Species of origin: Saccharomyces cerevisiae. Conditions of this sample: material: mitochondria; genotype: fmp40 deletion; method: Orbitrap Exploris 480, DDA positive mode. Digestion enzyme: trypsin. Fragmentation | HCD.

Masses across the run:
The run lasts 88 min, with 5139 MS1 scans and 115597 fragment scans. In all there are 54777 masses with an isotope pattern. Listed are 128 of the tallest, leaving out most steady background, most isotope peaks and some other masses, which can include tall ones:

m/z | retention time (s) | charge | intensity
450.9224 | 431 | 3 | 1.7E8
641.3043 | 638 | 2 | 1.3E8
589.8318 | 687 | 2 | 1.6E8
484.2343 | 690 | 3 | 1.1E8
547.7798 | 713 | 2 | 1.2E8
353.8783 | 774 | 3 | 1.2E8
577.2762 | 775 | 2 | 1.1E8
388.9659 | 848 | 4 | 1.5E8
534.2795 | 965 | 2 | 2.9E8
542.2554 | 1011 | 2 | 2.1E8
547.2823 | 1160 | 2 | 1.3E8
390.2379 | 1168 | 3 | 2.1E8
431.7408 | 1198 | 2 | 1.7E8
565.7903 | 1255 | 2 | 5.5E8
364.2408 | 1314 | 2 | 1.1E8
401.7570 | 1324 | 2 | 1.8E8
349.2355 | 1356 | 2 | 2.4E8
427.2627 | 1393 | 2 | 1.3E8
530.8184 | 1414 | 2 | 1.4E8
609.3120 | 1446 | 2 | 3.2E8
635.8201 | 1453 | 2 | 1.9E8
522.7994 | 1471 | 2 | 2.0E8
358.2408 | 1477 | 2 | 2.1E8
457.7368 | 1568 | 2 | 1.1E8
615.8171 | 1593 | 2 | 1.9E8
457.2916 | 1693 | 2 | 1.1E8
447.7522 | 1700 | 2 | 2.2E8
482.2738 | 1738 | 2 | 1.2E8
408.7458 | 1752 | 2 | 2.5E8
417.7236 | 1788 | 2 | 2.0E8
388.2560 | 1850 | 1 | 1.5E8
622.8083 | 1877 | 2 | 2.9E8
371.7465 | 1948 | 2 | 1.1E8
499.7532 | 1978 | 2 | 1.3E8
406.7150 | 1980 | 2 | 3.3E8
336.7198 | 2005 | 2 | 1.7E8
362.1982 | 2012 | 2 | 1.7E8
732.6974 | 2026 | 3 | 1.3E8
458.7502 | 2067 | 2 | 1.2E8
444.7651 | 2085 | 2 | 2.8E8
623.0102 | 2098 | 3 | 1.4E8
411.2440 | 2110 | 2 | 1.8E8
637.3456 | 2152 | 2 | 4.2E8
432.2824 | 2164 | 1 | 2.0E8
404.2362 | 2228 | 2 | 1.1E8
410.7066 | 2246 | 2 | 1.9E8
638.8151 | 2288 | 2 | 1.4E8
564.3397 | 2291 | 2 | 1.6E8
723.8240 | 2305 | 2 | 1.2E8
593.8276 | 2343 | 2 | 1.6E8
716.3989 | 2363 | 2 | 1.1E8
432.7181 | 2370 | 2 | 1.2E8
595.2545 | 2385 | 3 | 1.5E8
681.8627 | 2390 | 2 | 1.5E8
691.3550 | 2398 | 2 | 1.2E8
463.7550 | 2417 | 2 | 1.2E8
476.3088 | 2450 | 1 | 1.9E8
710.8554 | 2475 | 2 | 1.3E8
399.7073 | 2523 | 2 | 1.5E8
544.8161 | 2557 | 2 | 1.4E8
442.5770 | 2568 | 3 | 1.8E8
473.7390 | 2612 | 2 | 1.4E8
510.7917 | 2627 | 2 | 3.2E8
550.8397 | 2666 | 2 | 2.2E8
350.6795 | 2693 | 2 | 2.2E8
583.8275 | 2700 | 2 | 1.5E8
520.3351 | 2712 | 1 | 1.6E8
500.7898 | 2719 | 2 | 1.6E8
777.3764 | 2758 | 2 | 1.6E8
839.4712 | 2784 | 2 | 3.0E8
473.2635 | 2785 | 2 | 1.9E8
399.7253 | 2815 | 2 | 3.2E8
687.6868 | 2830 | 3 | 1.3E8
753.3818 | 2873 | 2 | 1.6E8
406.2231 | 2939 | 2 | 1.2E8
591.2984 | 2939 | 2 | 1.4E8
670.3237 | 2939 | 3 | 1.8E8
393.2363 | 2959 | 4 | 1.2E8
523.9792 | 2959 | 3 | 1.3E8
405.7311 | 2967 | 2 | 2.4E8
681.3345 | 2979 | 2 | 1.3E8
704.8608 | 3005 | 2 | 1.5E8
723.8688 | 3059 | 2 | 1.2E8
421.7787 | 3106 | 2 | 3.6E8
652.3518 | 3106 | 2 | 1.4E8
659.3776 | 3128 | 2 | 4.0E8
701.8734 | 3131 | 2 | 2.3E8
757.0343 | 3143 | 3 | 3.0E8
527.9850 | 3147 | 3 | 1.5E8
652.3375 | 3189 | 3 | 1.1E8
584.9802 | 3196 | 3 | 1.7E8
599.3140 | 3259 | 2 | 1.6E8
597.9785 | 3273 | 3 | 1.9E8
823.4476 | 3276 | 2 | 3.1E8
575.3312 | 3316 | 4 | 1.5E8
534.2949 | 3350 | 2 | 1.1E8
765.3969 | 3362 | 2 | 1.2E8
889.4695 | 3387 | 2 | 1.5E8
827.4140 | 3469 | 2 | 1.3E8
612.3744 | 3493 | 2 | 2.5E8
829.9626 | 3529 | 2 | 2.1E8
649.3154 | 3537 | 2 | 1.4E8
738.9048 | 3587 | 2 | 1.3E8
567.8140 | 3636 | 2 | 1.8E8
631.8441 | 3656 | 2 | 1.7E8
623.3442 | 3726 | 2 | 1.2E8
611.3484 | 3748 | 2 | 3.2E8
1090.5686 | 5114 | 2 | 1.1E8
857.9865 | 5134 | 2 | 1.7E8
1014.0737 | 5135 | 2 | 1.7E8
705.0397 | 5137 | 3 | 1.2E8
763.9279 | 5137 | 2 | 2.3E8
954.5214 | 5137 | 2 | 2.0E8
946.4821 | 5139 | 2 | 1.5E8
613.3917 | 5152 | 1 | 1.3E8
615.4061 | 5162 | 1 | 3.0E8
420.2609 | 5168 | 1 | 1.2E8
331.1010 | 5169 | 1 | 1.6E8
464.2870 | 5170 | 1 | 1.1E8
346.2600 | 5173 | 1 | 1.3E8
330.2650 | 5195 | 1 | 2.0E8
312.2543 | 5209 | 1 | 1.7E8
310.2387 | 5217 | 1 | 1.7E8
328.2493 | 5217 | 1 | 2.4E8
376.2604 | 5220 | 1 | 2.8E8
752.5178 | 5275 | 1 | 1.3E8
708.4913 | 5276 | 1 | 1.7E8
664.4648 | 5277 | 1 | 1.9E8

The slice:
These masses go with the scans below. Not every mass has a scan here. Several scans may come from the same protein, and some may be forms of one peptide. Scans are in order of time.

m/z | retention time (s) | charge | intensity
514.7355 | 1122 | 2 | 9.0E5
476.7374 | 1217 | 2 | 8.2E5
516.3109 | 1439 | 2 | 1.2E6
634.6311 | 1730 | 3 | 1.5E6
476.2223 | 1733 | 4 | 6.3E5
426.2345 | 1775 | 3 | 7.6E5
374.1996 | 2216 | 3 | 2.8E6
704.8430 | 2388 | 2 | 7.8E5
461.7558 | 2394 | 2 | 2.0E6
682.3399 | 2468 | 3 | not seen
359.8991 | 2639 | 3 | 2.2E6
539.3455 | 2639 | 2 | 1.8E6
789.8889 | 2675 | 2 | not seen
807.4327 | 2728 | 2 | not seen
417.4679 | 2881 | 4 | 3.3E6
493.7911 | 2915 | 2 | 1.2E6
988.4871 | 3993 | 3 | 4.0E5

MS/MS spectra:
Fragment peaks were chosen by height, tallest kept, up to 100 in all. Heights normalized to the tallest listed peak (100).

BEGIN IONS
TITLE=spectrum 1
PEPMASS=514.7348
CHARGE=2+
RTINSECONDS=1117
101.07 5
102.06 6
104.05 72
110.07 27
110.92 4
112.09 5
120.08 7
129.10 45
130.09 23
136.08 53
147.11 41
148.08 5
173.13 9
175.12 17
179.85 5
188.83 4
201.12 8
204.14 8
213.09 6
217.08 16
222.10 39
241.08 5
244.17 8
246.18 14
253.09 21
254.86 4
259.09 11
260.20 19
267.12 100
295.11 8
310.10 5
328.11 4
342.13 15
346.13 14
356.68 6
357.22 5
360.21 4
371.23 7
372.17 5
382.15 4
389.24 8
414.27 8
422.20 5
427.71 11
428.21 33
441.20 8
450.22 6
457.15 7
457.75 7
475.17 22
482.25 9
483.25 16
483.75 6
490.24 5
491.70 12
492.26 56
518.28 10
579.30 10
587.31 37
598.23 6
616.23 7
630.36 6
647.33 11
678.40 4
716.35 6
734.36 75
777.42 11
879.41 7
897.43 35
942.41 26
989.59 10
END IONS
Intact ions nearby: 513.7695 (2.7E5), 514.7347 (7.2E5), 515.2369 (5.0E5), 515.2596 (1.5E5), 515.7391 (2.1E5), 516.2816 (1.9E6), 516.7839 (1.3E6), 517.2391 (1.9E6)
Candidate: MYSEEEIK [firm]
From: Mitofusin FZO1 (FZO1, P38297)
Peaks accounted for: 267.12 [a2+], 734.36 [y6+], 104.05 [immonium M], 136.08 [immonium Y], 129.10 [y1-H2O+], 147.11 [y1+], 897.43 [y7+], 130.09 [y1-NH3+], 475.17 [int. SEEE], 260.20 [y2+], 217.08 [int. SE], 346.13 [int. SEE], 647.33 [y5+], 259.09 [int. EE], 518.28 [y4+], 295.11 [b2+], 389.24 [y3+], 879.41 [y7-H2O+], 371.23 [y3-H2O+], 102.06 [immonium E], 716.35 [y6-H2O+], 241.08 [int. EE-H2O], 382.15 [b3+], 328.11 [int. SEE-H2O]

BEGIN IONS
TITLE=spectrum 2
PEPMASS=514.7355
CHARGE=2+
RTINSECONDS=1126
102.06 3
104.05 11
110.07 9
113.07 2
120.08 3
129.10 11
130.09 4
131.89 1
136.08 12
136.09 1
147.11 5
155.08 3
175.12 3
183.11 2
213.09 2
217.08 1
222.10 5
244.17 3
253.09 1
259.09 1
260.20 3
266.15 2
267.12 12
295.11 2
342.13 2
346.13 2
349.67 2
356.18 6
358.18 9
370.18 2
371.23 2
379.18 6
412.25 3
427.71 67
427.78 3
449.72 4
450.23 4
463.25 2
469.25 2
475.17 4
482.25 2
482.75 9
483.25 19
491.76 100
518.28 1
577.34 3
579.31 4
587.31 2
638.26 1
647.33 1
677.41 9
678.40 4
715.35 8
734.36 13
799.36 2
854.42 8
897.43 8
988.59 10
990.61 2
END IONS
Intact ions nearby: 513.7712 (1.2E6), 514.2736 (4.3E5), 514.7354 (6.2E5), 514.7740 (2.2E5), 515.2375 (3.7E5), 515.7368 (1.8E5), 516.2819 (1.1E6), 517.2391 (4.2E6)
Same precursor as scan 1 and at about the same time. Recurring here: that scan's b2+, y1+, y2+, y4+, y5+, y6+ and y7+.
Candidate: MYSEEEIK [firm]
From: Mitofusin FZO1 (FZO1, P38297)
Peaks accounted for: 734.36 [y6+], 136.08 [immonium Y], 267.12 [a2+], 104.05 [immonium M], 129.10 [y1-H2O+], 897.43 [y7+], 147.11 [y1+], 130.09 [y1-NH3+], 260.20 [y2+], 102.06 [immonium E], 295.11 [b2+], 371.23 [y3-H2O+], 647.33 [y5+], 518.28 [y4+]

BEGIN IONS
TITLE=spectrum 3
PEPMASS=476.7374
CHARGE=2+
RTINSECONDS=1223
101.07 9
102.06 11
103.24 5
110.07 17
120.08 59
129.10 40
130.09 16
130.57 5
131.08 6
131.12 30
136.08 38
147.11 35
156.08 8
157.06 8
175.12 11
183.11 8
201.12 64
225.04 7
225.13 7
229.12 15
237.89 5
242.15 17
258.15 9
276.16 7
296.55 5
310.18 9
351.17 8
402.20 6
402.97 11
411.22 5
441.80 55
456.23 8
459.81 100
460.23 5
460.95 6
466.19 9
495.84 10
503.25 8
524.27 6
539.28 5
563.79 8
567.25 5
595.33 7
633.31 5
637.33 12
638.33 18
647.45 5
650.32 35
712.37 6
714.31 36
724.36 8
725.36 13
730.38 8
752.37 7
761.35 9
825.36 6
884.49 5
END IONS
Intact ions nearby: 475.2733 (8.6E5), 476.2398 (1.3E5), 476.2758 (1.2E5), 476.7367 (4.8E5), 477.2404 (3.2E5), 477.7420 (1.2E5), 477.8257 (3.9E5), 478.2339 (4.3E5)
Candidate: DLSPETYK [good]
From: Mitofusin FZO1 (FZO1, P38297)
Peaks accounted for: 201.12 [a2+], 129.10 [y1-H2O+], 136.08 [immonium Y], 147.11 [y1+], 130.09 [y1-NH3+], 229.12 [b2+], 637.33 [y5+], 102.06 [immonium E], 310.18 [y2+], 724.36 [y6+], 411.22 [y3+]

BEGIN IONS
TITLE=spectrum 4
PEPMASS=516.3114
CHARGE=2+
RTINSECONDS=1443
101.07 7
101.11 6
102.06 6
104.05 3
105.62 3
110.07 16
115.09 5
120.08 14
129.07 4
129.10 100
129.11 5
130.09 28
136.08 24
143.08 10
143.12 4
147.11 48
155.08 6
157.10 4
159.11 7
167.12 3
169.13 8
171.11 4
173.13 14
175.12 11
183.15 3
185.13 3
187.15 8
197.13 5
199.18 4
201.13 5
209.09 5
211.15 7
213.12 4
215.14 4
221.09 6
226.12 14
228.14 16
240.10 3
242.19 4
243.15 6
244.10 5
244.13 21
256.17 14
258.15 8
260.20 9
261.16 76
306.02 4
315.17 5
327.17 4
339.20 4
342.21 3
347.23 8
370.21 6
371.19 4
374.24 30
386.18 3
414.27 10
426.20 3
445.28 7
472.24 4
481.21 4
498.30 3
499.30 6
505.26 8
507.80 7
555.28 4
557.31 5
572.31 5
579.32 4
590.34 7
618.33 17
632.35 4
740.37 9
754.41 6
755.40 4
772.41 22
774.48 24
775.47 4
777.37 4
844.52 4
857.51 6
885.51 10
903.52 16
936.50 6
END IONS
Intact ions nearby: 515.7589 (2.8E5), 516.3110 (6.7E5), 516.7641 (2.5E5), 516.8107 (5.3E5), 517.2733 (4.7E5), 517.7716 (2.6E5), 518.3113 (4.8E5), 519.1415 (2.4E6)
Candidate: KESNLLSIK [firm]
From: Mitofusin FZO1 (FZO1, P38297)
Peaks accounted for: 129.10 [y1-H2O+], 147.11 [y1+], 130.09 [y1-NH3+], 774.48 [y7+], 903.52 [y8+], 885.51 [b8+], 260.20 [y2+], 347.23 [y3+], 258.15 [b2+], 507.80 [p-NH3++], 102.06 [immonium E], 754.41 [b7-H2O+], 101.11 [a1+], 572.31 [b5+], 315.17 [int. SNL], 555.28 [b5-NH3+], 755.40 [b7-NH3+], 242.19 [y2-H2O+], 327.17 [b3-H2O+]

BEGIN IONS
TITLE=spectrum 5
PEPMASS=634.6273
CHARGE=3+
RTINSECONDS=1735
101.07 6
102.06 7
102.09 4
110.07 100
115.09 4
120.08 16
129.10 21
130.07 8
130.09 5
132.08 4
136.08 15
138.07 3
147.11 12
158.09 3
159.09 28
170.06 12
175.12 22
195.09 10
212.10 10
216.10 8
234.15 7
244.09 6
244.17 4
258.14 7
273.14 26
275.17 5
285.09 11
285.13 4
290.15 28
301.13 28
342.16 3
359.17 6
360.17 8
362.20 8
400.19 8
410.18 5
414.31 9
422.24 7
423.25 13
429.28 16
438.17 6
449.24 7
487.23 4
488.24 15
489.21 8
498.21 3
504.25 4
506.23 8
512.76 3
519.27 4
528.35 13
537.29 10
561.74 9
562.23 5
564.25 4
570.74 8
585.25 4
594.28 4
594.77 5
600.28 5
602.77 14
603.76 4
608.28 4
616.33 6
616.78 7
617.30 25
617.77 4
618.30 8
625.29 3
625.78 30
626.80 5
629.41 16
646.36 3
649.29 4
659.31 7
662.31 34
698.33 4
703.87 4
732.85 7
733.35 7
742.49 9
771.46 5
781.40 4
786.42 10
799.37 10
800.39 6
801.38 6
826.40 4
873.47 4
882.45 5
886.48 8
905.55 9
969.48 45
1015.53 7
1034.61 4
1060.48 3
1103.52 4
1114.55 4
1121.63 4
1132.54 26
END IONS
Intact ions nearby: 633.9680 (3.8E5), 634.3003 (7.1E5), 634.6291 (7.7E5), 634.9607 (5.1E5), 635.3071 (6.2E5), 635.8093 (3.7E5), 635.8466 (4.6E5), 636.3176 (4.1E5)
Candidate: NEGHFLGSNFHGVTDDR [firm]
From: Mitofusin FZO1 (FZO1, P38297)
Peaks accounted for: 110.07 [immonium H], 662.31 [y6+], 290.15 [y2+], 175.12 [y1+], 120.08 [immonium F], 602.77 [y11++], 799.37 [y7+], 216.10 [a2+], 506.23 [y4+], 400.19 [y7++], 733.35 [y13++ isotope], 659.31 [y12++], 258.14 [int. LGS], 732.85 [y13++], 102.06 [immonium E], 244.09 [b2+], 801.38 [y14++], 438.17 [b4+], 410.18 [a4+], 698.33 [b6+], 585.25 [b5+], 649.29 [b12++], 158.09 [y1-NH3+], 342.16 [int. GHF], 1060.48 [y9+]
Another precursor seems to contribute: HYSTFPQSFR (2+), giving 301.13 [b2+], 489.21 [b4+], 781.40 [y6+], 882.45 [y7+], 969.48 [y8+], 1132.54 [y9+]

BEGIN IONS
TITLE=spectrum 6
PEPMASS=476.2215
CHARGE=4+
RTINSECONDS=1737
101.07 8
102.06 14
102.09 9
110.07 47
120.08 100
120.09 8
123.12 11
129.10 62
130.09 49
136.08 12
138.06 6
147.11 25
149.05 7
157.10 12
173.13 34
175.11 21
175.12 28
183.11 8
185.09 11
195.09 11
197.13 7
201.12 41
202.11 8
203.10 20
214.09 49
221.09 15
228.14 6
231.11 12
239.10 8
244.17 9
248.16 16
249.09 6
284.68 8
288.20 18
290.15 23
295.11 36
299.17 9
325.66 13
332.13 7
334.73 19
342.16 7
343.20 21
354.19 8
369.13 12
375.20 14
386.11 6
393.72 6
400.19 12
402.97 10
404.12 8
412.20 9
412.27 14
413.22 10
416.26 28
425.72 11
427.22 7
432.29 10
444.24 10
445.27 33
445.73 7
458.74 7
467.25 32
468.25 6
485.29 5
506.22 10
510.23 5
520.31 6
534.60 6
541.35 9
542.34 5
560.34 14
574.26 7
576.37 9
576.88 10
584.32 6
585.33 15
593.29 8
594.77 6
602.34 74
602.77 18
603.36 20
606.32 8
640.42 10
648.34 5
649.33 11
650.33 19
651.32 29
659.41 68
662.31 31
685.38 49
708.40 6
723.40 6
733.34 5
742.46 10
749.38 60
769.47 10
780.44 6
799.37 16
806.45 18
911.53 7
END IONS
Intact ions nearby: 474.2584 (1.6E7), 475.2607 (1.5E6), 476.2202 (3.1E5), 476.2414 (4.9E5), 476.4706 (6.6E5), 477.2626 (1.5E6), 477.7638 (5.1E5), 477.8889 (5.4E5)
The same neutral mass as scan 5, at another charge and at about the same time. The peaks in common include that scan's y1+, y2+, y4+, y6+, y7+, y7++ and y11++.
Candidate: NEGHFLGSNFHGVTDDR [good]
From: Mitofusin FZO1 (FZO1, P38297)
Peaks accounted for: 120.08 [immonium F], 110.07 [immonium H], 662.31 [y6+], 175.12 [y1+], 290.15 [y2+], 602.77 [y11++], 799.37 [y7+], 102.06 [immonium E], 400.19 [y7++], 506.22 [y4+], 574.26 [y10++]

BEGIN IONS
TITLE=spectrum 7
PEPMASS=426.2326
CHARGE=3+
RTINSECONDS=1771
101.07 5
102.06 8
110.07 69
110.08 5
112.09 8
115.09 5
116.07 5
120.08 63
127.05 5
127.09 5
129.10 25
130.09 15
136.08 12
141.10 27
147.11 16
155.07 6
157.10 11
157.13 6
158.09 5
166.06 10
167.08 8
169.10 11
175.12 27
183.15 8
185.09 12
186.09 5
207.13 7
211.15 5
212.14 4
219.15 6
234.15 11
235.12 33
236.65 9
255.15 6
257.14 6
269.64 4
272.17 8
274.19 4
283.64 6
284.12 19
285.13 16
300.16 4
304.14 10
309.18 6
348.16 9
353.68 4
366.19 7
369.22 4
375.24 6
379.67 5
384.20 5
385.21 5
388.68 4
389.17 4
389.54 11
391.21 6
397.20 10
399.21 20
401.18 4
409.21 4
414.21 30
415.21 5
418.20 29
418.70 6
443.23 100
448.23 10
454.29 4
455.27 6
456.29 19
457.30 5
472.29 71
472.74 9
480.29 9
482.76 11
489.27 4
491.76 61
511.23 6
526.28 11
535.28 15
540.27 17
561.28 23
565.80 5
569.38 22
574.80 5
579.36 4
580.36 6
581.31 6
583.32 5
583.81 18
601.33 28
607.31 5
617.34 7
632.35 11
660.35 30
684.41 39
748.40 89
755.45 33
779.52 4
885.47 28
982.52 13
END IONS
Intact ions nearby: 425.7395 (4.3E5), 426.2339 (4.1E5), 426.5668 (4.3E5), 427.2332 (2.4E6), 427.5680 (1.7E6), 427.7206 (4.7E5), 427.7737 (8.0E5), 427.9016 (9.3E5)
Candidate: RAADFVHFVSK [firm]
From: Mitofusin FZO1 (FZO1, P38297)
Peaks accounted for: 110.07 [immonium H], 120.08 [immonium F], 414.21 [b4+], 660.35 [b6+], 129.10 [y1-H2O+], 561.28 [b5+], 399.21 [b7++], 147.11 [y1+], 130.09 [y1-NH3+], 234.15 [y2+], 472.74 [b8++], 480.29 [y4+], 112.09 [immonium R-NH3], 617.34 [y5+], 309.18 [y5++], 565.80 [b10++]

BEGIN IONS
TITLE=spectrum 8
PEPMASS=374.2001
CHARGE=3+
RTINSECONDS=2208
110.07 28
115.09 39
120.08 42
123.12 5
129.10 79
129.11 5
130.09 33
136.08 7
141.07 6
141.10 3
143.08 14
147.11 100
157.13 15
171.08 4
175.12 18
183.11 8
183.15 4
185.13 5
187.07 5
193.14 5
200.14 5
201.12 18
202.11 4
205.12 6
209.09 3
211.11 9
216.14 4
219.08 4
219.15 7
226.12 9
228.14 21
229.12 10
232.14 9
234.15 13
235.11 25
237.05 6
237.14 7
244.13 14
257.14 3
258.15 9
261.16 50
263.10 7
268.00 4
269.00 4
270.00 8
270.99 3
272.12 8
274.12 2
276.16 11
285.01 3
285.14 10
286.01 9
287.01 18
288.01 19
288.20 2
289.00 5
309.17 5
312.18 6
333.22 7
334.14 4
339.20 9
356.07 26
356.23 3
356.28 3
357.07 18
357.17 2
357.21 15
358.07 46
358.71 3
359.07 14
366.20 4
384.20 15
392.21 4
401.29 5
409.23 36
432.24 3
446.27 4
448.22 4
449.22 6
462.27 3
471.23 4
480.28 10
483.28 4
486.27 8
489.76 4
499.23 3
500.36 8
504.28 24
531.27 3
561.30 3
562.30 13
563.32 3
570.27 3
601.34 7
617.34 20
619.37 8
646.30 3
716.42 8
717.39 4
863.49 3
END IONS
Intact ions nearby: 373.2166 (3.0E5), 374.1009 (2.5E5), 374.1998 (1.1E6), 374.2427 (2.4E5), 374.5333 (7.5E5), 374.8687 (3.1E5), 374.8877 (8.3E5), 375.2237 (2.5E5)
Relative to scan 7, this peptide measures about 156.10 Da lighter. Shared peaks include that scan's y1+, y2+, y4+, y5+ and y5++.
Candidate: AADFVHFVSK [firm]
From: Mitofusin FZO1 (FZO1, P38297)
Peaks accounted for: 147.11 [y1+], 129.10 [y1-H2O+], 120.08 [immonium F], 115.09 [a2+], 130.09 [y1-NH3+], 110.07 [immonium H], 617.34 [y5+], 384.20 [int. FVH], 143.08 [b2+], 234.15 [y2+], 480.28 [y4+], 716.42 [y6+], 333.22 [y3+], 309.17 [y5++], 334.14 [int. ADF], 483.28 [int. VHFV], 216.14 [y2-H2O+], 489.76 [y8++], 471.23 [int. HFVS], 863.49 [y7+], 531.27 [int. FVHF], 462.27 [y4-H2O+], 499.23 [int. DFVH], 358.71 [y6++], 432.24 [y7++]

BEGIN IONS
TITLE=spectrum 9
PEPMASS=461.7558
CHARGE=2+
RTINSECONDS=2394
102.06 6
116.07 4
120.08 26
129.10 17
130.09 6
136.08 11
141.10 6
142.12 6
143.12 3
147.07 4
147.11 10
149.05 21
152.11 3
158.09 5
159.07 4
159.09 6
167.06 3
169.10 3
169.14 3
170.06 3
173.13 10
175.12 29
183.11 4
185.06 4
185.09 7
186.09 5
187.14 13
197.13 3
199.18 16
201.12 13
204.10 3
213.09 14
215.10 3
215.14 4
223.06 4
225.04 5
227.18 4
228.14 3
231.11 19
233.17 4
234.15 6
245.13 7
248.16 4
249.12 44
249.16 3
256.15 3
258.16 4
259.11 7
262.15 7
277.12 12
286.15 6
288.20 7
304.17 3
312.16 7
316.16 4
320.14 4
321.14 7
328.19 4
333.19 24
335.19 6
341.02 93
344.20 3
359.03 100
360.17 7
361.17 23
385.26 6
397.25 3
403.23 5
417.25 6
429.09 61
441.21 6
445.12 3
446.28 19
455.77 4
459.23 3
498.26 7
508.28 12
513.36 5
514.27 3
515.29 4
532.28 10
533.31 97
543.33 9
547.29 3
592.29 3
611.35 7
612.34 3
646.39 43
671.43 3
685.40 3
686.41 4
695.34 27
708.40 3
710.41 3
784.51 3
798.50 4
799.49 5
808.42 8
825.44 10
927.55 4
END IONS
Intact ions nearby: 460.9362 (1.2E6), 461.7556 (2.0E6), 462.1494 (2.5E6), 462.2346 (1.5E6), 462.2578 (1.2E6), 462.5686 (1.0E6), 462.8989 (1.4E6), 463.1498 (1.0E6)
Candidate: EFISLASR [firm]
From: Mitofusin FZO1 (FZO1, P38297)
Peaks accounted for: 533.31 [y5+], 249.12 [a2+], 646.39 [y6+], 175.12 [y1+], 120.08 [immonium F], 333.19 [y3+], 446.28 [y4+], 277.12 [b2+], 259.11 [b2-H2O+], 262.15 [y2+], 245.13 [y2-NH3+], 102.06 [a1+], 158.09 [y1-NH3+], 316.16 [y3-NH3+], 515.29 [y5-H2O+], 459.23 [b4-H2O+]
Another precursor seems to contribute: LLYDEIR (2+), giving 227.18 [b2+], 288.20 [y2+], 417.25 [y3+], 532.28 [y4+], 695.34 [y5+], 808.42 [y6+]

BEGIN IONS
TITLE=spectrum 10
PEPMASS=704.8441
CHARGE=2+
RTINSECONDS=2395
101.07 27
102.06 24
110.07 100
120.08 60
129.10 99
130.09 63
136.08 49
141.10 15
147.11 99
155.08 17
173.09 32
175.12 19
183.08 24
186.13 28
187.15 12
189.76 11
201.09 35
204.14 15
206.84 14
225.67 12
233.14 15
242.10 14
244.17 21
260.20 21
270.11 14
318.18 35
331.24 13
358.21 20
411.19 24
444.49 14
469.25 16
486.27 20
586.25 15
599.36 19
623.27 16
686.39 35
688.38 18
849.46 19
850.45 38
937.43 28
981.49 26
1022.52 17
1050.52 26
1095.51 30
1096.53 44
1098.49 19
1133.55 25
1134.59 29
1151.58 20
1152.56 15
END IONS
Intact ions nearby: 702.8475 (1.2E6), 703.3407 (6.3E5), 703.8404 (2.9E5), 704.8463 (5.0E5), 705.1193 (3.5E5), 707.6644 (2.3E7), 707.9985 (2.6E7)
Candidate: EAIDMYSIQNPK [firm]
From: Mitofusin FZO1 (FZO1, P38297)
Peaks accounted for: 147.11 [y1+], 129.10 [y1-H2O+], 130.09 [y1-NH3+], 136.08 [immonium Y], 201.09 [b2+], 686.39 [y6+], 173.09 [a2+], 1095.51 [y9+], 101.07 [immonium Q], 102.06 [a1+], 411.19 [b4-H2O+], 183.08 [b2-H2O+], 244.17 [y2+], 486.27 [y4+], 358.21 [y3+], 599.36 [y5+], 849.46 [y7+], 469.25 [y4-NH3+]

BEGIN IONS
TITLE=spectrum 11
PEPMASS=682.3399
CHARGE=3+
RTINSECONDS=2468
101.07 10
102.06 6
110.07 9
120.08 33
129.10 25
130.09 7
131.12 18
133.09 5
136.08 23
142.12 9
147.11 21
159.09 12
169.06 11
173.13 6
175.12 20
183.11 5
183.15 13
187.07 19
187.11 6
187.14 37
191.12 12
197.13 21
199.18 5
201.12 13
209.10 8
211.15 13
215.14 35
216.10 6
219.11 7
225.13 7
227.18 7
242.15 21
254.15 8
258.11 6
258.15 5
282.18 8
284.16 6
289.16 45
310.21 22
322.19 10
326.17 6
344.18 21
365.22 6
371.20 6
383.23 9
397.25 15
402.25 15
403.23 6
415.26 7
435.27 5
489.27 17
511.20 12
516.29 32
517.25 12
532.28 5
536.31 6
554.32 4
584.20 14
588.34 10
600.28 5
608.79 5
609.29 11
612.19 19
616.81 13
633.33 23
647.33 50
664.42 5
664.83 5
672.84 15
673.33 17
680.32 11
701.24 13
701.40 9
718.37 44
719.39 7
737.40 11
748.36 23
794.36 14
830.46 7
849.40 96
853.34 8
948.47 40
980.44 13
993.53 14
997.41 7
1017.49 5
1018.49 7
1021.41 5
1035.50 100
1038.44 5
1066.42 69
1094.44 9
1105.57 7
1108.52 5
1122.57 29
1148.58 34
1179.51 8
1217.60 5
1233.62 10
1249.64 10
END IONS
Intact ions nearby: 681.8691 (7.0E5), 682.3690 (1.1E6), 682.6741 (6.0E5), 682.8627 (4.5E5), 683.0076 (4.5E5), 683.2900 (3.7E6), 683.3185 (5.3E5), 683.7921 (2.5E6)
Candidate: AHLISSQLSQWNYNNNR [good]
From: Mitofusin FZO1 (FZO1, P38297)
Peaks accounted for: 289.16 [y2+], 136.08 [immonium Y], 175.12 [y1+], 794.36 [y6+], 980.44 [y7+], 517.25 [y4+], 159.09 [immonium W], 680.32 [y5+], 737.40 [b7+], 101.07 [immonium Q], 322.19 [b3+], 110.07 [immonium H], 209.10 [b2+], 719.39 [b7-H2O+], 435.27 [b4+], 1108.52 [y8+]
Another precursor seems to contribute: LTISVTDTEVER (2+), giving 215.14 [b2+], 403.23 [y3+], 415.26 [b4+], 532.28 [y4+], 633.33 [y5+], 748.36 [y6+], 849.40 [y7+], 948.47 [y8+], 1035.50 [y9+], 1148.58 [y10+], 1249.64 [y11+]

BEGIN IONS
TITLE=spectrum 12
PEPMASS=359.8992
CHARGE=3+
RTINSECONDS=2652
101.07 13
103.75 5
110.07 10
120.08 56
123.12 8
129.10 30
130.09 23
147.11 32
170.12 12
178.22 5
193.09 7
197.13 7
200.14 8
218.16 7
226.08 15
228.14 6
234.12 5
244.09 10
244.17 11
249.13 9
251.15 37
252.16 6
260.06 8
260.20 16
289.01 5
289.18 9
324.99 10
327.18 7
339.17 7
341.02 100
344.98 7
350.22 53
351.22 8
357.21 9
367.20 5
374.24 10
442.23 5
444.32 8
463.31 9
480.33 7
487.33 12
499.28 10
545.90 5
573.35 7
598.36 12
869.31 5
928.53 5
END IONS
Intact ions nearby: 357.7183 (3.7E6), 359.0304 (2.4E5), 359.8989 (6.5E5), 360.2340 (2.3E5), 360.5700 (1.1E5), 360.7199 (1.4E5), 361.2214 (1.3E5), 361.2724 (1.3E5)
Candidate: LHVLQLNIK [firm]
From: Mitofusin FZO1 (FZO1, P38297)
Peaks accounted for: 350.22 [b3+], 251.15 [b2+], 147.11 [y1+], 129.10 [y1-H2O+], 130.09 [y1-NH3+], 260.20 [y2+], 101.07 [immonium Q], 598.36 [y5-NH3+], 487.33 [y4+], 244.17 [y4++], 110.07 [immonium H], 374.24 [y3+], 357.21 [y3-NH3+], 463.31 [b4+], 573.35 [b5-H2O+]

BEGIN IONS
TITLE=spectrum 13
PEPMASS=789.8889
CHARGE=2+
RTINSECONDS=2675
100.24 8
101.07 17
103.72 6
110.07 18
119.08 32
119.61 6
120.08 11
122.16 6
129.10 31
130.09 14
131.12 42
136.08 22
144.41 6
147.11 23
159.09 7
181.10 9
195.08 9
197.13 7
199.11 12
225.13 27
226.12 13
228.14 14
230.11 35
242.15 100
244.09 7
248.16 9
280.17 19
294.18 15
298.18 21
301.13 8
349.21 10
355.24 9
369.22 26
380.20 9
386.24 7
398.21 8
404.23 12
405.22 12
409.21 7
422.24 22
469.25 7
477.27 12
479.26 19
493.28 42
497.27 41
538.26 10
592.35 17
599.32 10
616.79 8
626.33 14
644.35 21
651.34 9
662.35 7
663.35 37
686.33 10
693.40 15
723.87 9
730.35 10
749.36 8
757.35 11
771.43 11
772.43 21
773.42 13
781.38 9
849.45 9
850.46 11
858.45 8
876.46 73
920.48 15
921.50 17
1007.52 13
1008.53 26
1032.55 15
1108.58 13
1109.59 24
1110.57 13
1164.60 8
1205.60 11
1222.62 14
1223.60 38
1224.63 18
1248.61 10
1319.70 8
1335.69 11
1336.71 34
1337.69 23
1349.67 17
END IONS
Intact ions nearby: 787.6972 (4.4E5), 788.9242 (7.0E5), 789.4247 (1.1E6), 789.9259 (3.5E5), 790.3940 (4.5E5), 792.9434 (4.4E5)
Candidate: TQTDTGVPQLEFDK [firm]
From: Mitochondrial holo-[acyl-carrier-protein] synthase (PPT2, Q12036)
Peaks accounted for: 876.46 [y7+], 230.11 [b2+], 129.10 [y1-H2O+], 147.11 [y1+], 479.26 [y8-H2O++], 1349.67 [y12+], 101.07 [immonium Q], 1032.55 [y9+], 130.09 [y1-NH3+], 120.08 [immonium F], 538.26 [y4+], 730.35 [y13-H2O++], 1248.61 [y11+], 781.38 [p-NH3++], 651.34 [y5+], 858.45 [y7-H2O+], 409.21 [y3+]
Another precursor seems to contribute: IQLNTSASVWQTTK (2+), giving 242.15 [b2+], 248.16 [y2+], 349.21 [y3+], 355.24 [b3+], 477.27 [y4+], 663.35 [y5+], 849.45 [y7+], 1007.52 [y9+]

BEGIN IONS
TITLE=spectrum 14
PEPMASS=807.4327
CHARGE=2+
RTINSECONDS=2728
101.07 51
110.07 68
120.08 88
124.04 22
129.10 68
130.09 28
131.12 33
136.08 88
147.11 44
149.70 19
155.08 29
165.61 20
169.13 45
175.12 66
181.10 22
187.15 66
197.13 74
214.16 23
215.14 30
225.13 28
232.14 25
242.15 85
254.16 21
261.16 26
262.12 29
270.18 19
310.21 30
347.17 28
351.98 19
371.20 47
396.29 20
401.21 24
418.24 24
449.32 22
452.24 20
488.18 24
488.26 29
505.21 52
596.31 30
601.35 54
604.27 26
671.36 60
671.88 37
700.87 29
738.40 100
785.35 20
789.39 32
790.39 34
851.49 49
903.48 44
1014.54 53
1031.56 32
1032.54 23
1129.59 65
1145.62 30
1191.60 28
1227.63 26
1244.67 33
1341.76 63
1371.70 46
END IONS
Candidate: LQELDYIHLNAQR with an M+1 precursor [firm]
From: Mitofusin FZO1 (FZO1, P38297)
Peaks accounted for: 738.40 [y6+], 136.08 [immonium Y], 242.15 [b2+], 110.07 [immonium H], 175.12 [y1+], 1129.59 [y9+], 601.35 [y5+], 1014.54 [y8+], 101.07 [immonium Q], 851.49 [y7+], 371.20 [b3+], 1371.70 [y11+], 488.26 [y4+], 225.13 [b2-NH3+], 214.16 [a2+]

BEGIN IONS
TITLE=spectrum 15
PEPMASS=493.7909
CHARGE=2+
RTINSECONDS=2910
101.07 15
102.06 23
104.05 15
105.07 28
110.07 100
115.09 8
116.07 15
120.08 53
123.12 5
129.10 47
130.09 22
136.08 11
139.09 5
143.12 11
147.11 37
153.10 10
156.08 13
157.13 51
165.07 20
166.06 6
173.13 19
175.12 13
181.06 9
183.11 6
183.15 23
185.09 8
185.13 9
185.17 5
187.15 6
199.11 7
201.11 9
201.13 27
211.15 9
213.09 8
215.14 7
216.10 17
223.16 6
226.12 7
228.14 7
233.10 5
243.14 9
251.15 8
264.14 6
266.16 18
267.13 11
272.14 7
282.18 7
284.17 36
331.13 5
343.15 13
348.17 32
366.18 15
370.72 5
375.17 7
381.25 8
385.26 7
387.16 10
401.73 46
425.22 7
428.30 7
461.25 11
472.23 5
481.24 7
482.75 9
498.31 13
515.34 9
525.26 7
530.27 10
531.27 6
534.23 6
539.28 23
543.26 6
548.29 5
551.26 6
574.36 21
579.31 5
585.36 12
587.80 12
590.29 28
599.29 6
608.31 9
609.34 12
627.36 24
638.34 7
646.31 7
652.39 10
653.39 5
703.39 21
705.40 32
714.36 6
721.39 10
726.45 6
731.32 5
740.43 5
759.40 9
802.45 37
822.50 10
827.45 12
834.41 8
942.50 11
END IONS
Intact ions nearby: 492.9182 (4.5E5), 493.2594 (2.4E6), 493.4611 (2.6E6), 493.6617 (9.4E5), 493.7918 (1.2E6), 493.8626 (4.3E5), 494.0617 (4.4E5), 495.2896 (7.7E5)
Candidate: ALPMNLSIK [firm]
From: Mitofusin FZO1 (FZO1, P38297)
Peaks accounted for: 157.13 [a2+], 129.10 [y1-H2O+], 401.73 [y7++], 802.45 [y7+], 147.11 [y1+], 705.40 [y6+], 130.09 [y1-NH3+], 574.36 [y5+], 104.05 [immonium M], 185.13 [b2+], 282.18 [b3+]
Another precursor seems to contribute: EVHLELMKDPISQDSLETIHK (5+), giving 284.17 [y2+], 366.18 [b3+], 608.31 [b5+], 721.39 [b6+], 740.43 [y6+], 942.50 [y8+]

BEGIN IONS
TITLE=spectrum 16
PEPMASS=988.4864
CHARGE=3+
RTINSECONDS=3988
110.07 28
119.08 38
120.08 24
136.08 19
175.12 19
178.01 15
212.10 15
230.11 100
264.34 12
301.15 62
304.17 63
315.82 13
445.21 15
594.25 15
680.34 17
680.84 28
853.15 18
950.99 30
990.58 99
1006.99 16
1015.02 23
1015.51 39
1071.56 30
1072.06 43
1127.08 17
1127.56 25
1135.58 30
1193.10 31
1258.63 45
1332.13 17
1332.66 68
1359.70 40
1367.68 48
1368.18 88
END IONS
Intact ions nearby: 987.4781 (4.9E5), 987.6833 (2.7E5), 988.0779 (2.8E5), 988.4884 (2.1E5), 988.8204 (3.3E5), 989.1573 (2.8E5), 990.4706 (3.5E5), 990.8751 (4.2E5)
Candidate: TQAFMDQLQEENNIRPIFIAANDER [good]
From: Mitofusin FZO1 (FZO1, P38297)
Peaks accounted for: 230.11 [b2+], 1368.18 [y23++ isotope], 304.17 [y2+], 301.15 [b3+], 1367.68 [y23++], 1258.63 [y21++], 1072.06 [y18++ isotope], 1015.51 [y17++ isotope], 1193.10 [y20++], 950.99 [y16++], 1135.58 [y19++], 1071.56 [y18++], 120.08 [immonium F], 1015.02 [y17++], 175.12 [y1+], 1127.08 [y19-NH3++]

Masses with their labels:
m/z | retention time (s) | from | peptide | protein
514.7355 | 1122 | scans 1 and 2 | MYSEEEIK | FZO1
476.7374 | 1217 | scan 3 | DLSPETYK | FZO1
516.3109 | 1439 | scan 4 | KESNLLSIK | FZO1
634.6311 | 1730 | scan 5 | NEGHFLGSNFHGVTDDR | FZO1
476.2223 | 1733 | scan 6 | NEGHFLGSNFHGVTDDR | FZO1
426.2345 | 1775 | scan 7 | RAADFVHFVSK | FZO1
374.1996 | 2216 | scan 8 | AADFVHFVSK | FZO1
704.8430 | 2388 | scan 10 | EAIDMYSIQNPK | FZO1
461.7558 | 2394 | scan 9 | EFISLASR | FZO1
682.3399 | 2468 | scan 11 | AHLISSQLSQWNYNNNR | FZO1
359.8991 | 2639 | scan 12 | LHVLQLNIK | FZO1
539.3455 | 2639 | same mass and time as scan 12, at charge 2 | LHVLQLNIK | FZO1
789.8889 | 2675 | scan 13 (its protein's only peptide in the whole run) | TQTDTGVPQLEFDK | PPT2 (rests on one peptide)
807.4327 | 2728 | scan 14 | LQELDYIHLNAQR with an M+1 precursor | FZO1
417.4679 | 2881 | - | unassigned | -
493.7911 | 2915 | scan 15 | ALPMNLSIK | FZO1
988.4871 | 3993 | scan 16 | TQAFMDQLQEENNIRPIFIAANDER | FZO1

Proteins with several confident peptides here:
- Scans 1, 2, 3, 4, 5, 6, 7, 8, 9, 10, 11, 12, 14, 15 and 16: 13 peptides of Mitofusin FZO1 (FZO1, P38297). These scans cover residues 38-54, 80-96, 106-130, 133-141, 252-263, 353-360, 391-409, 489-496, 760-768, 773-785 and 823-831 of its 855 residues.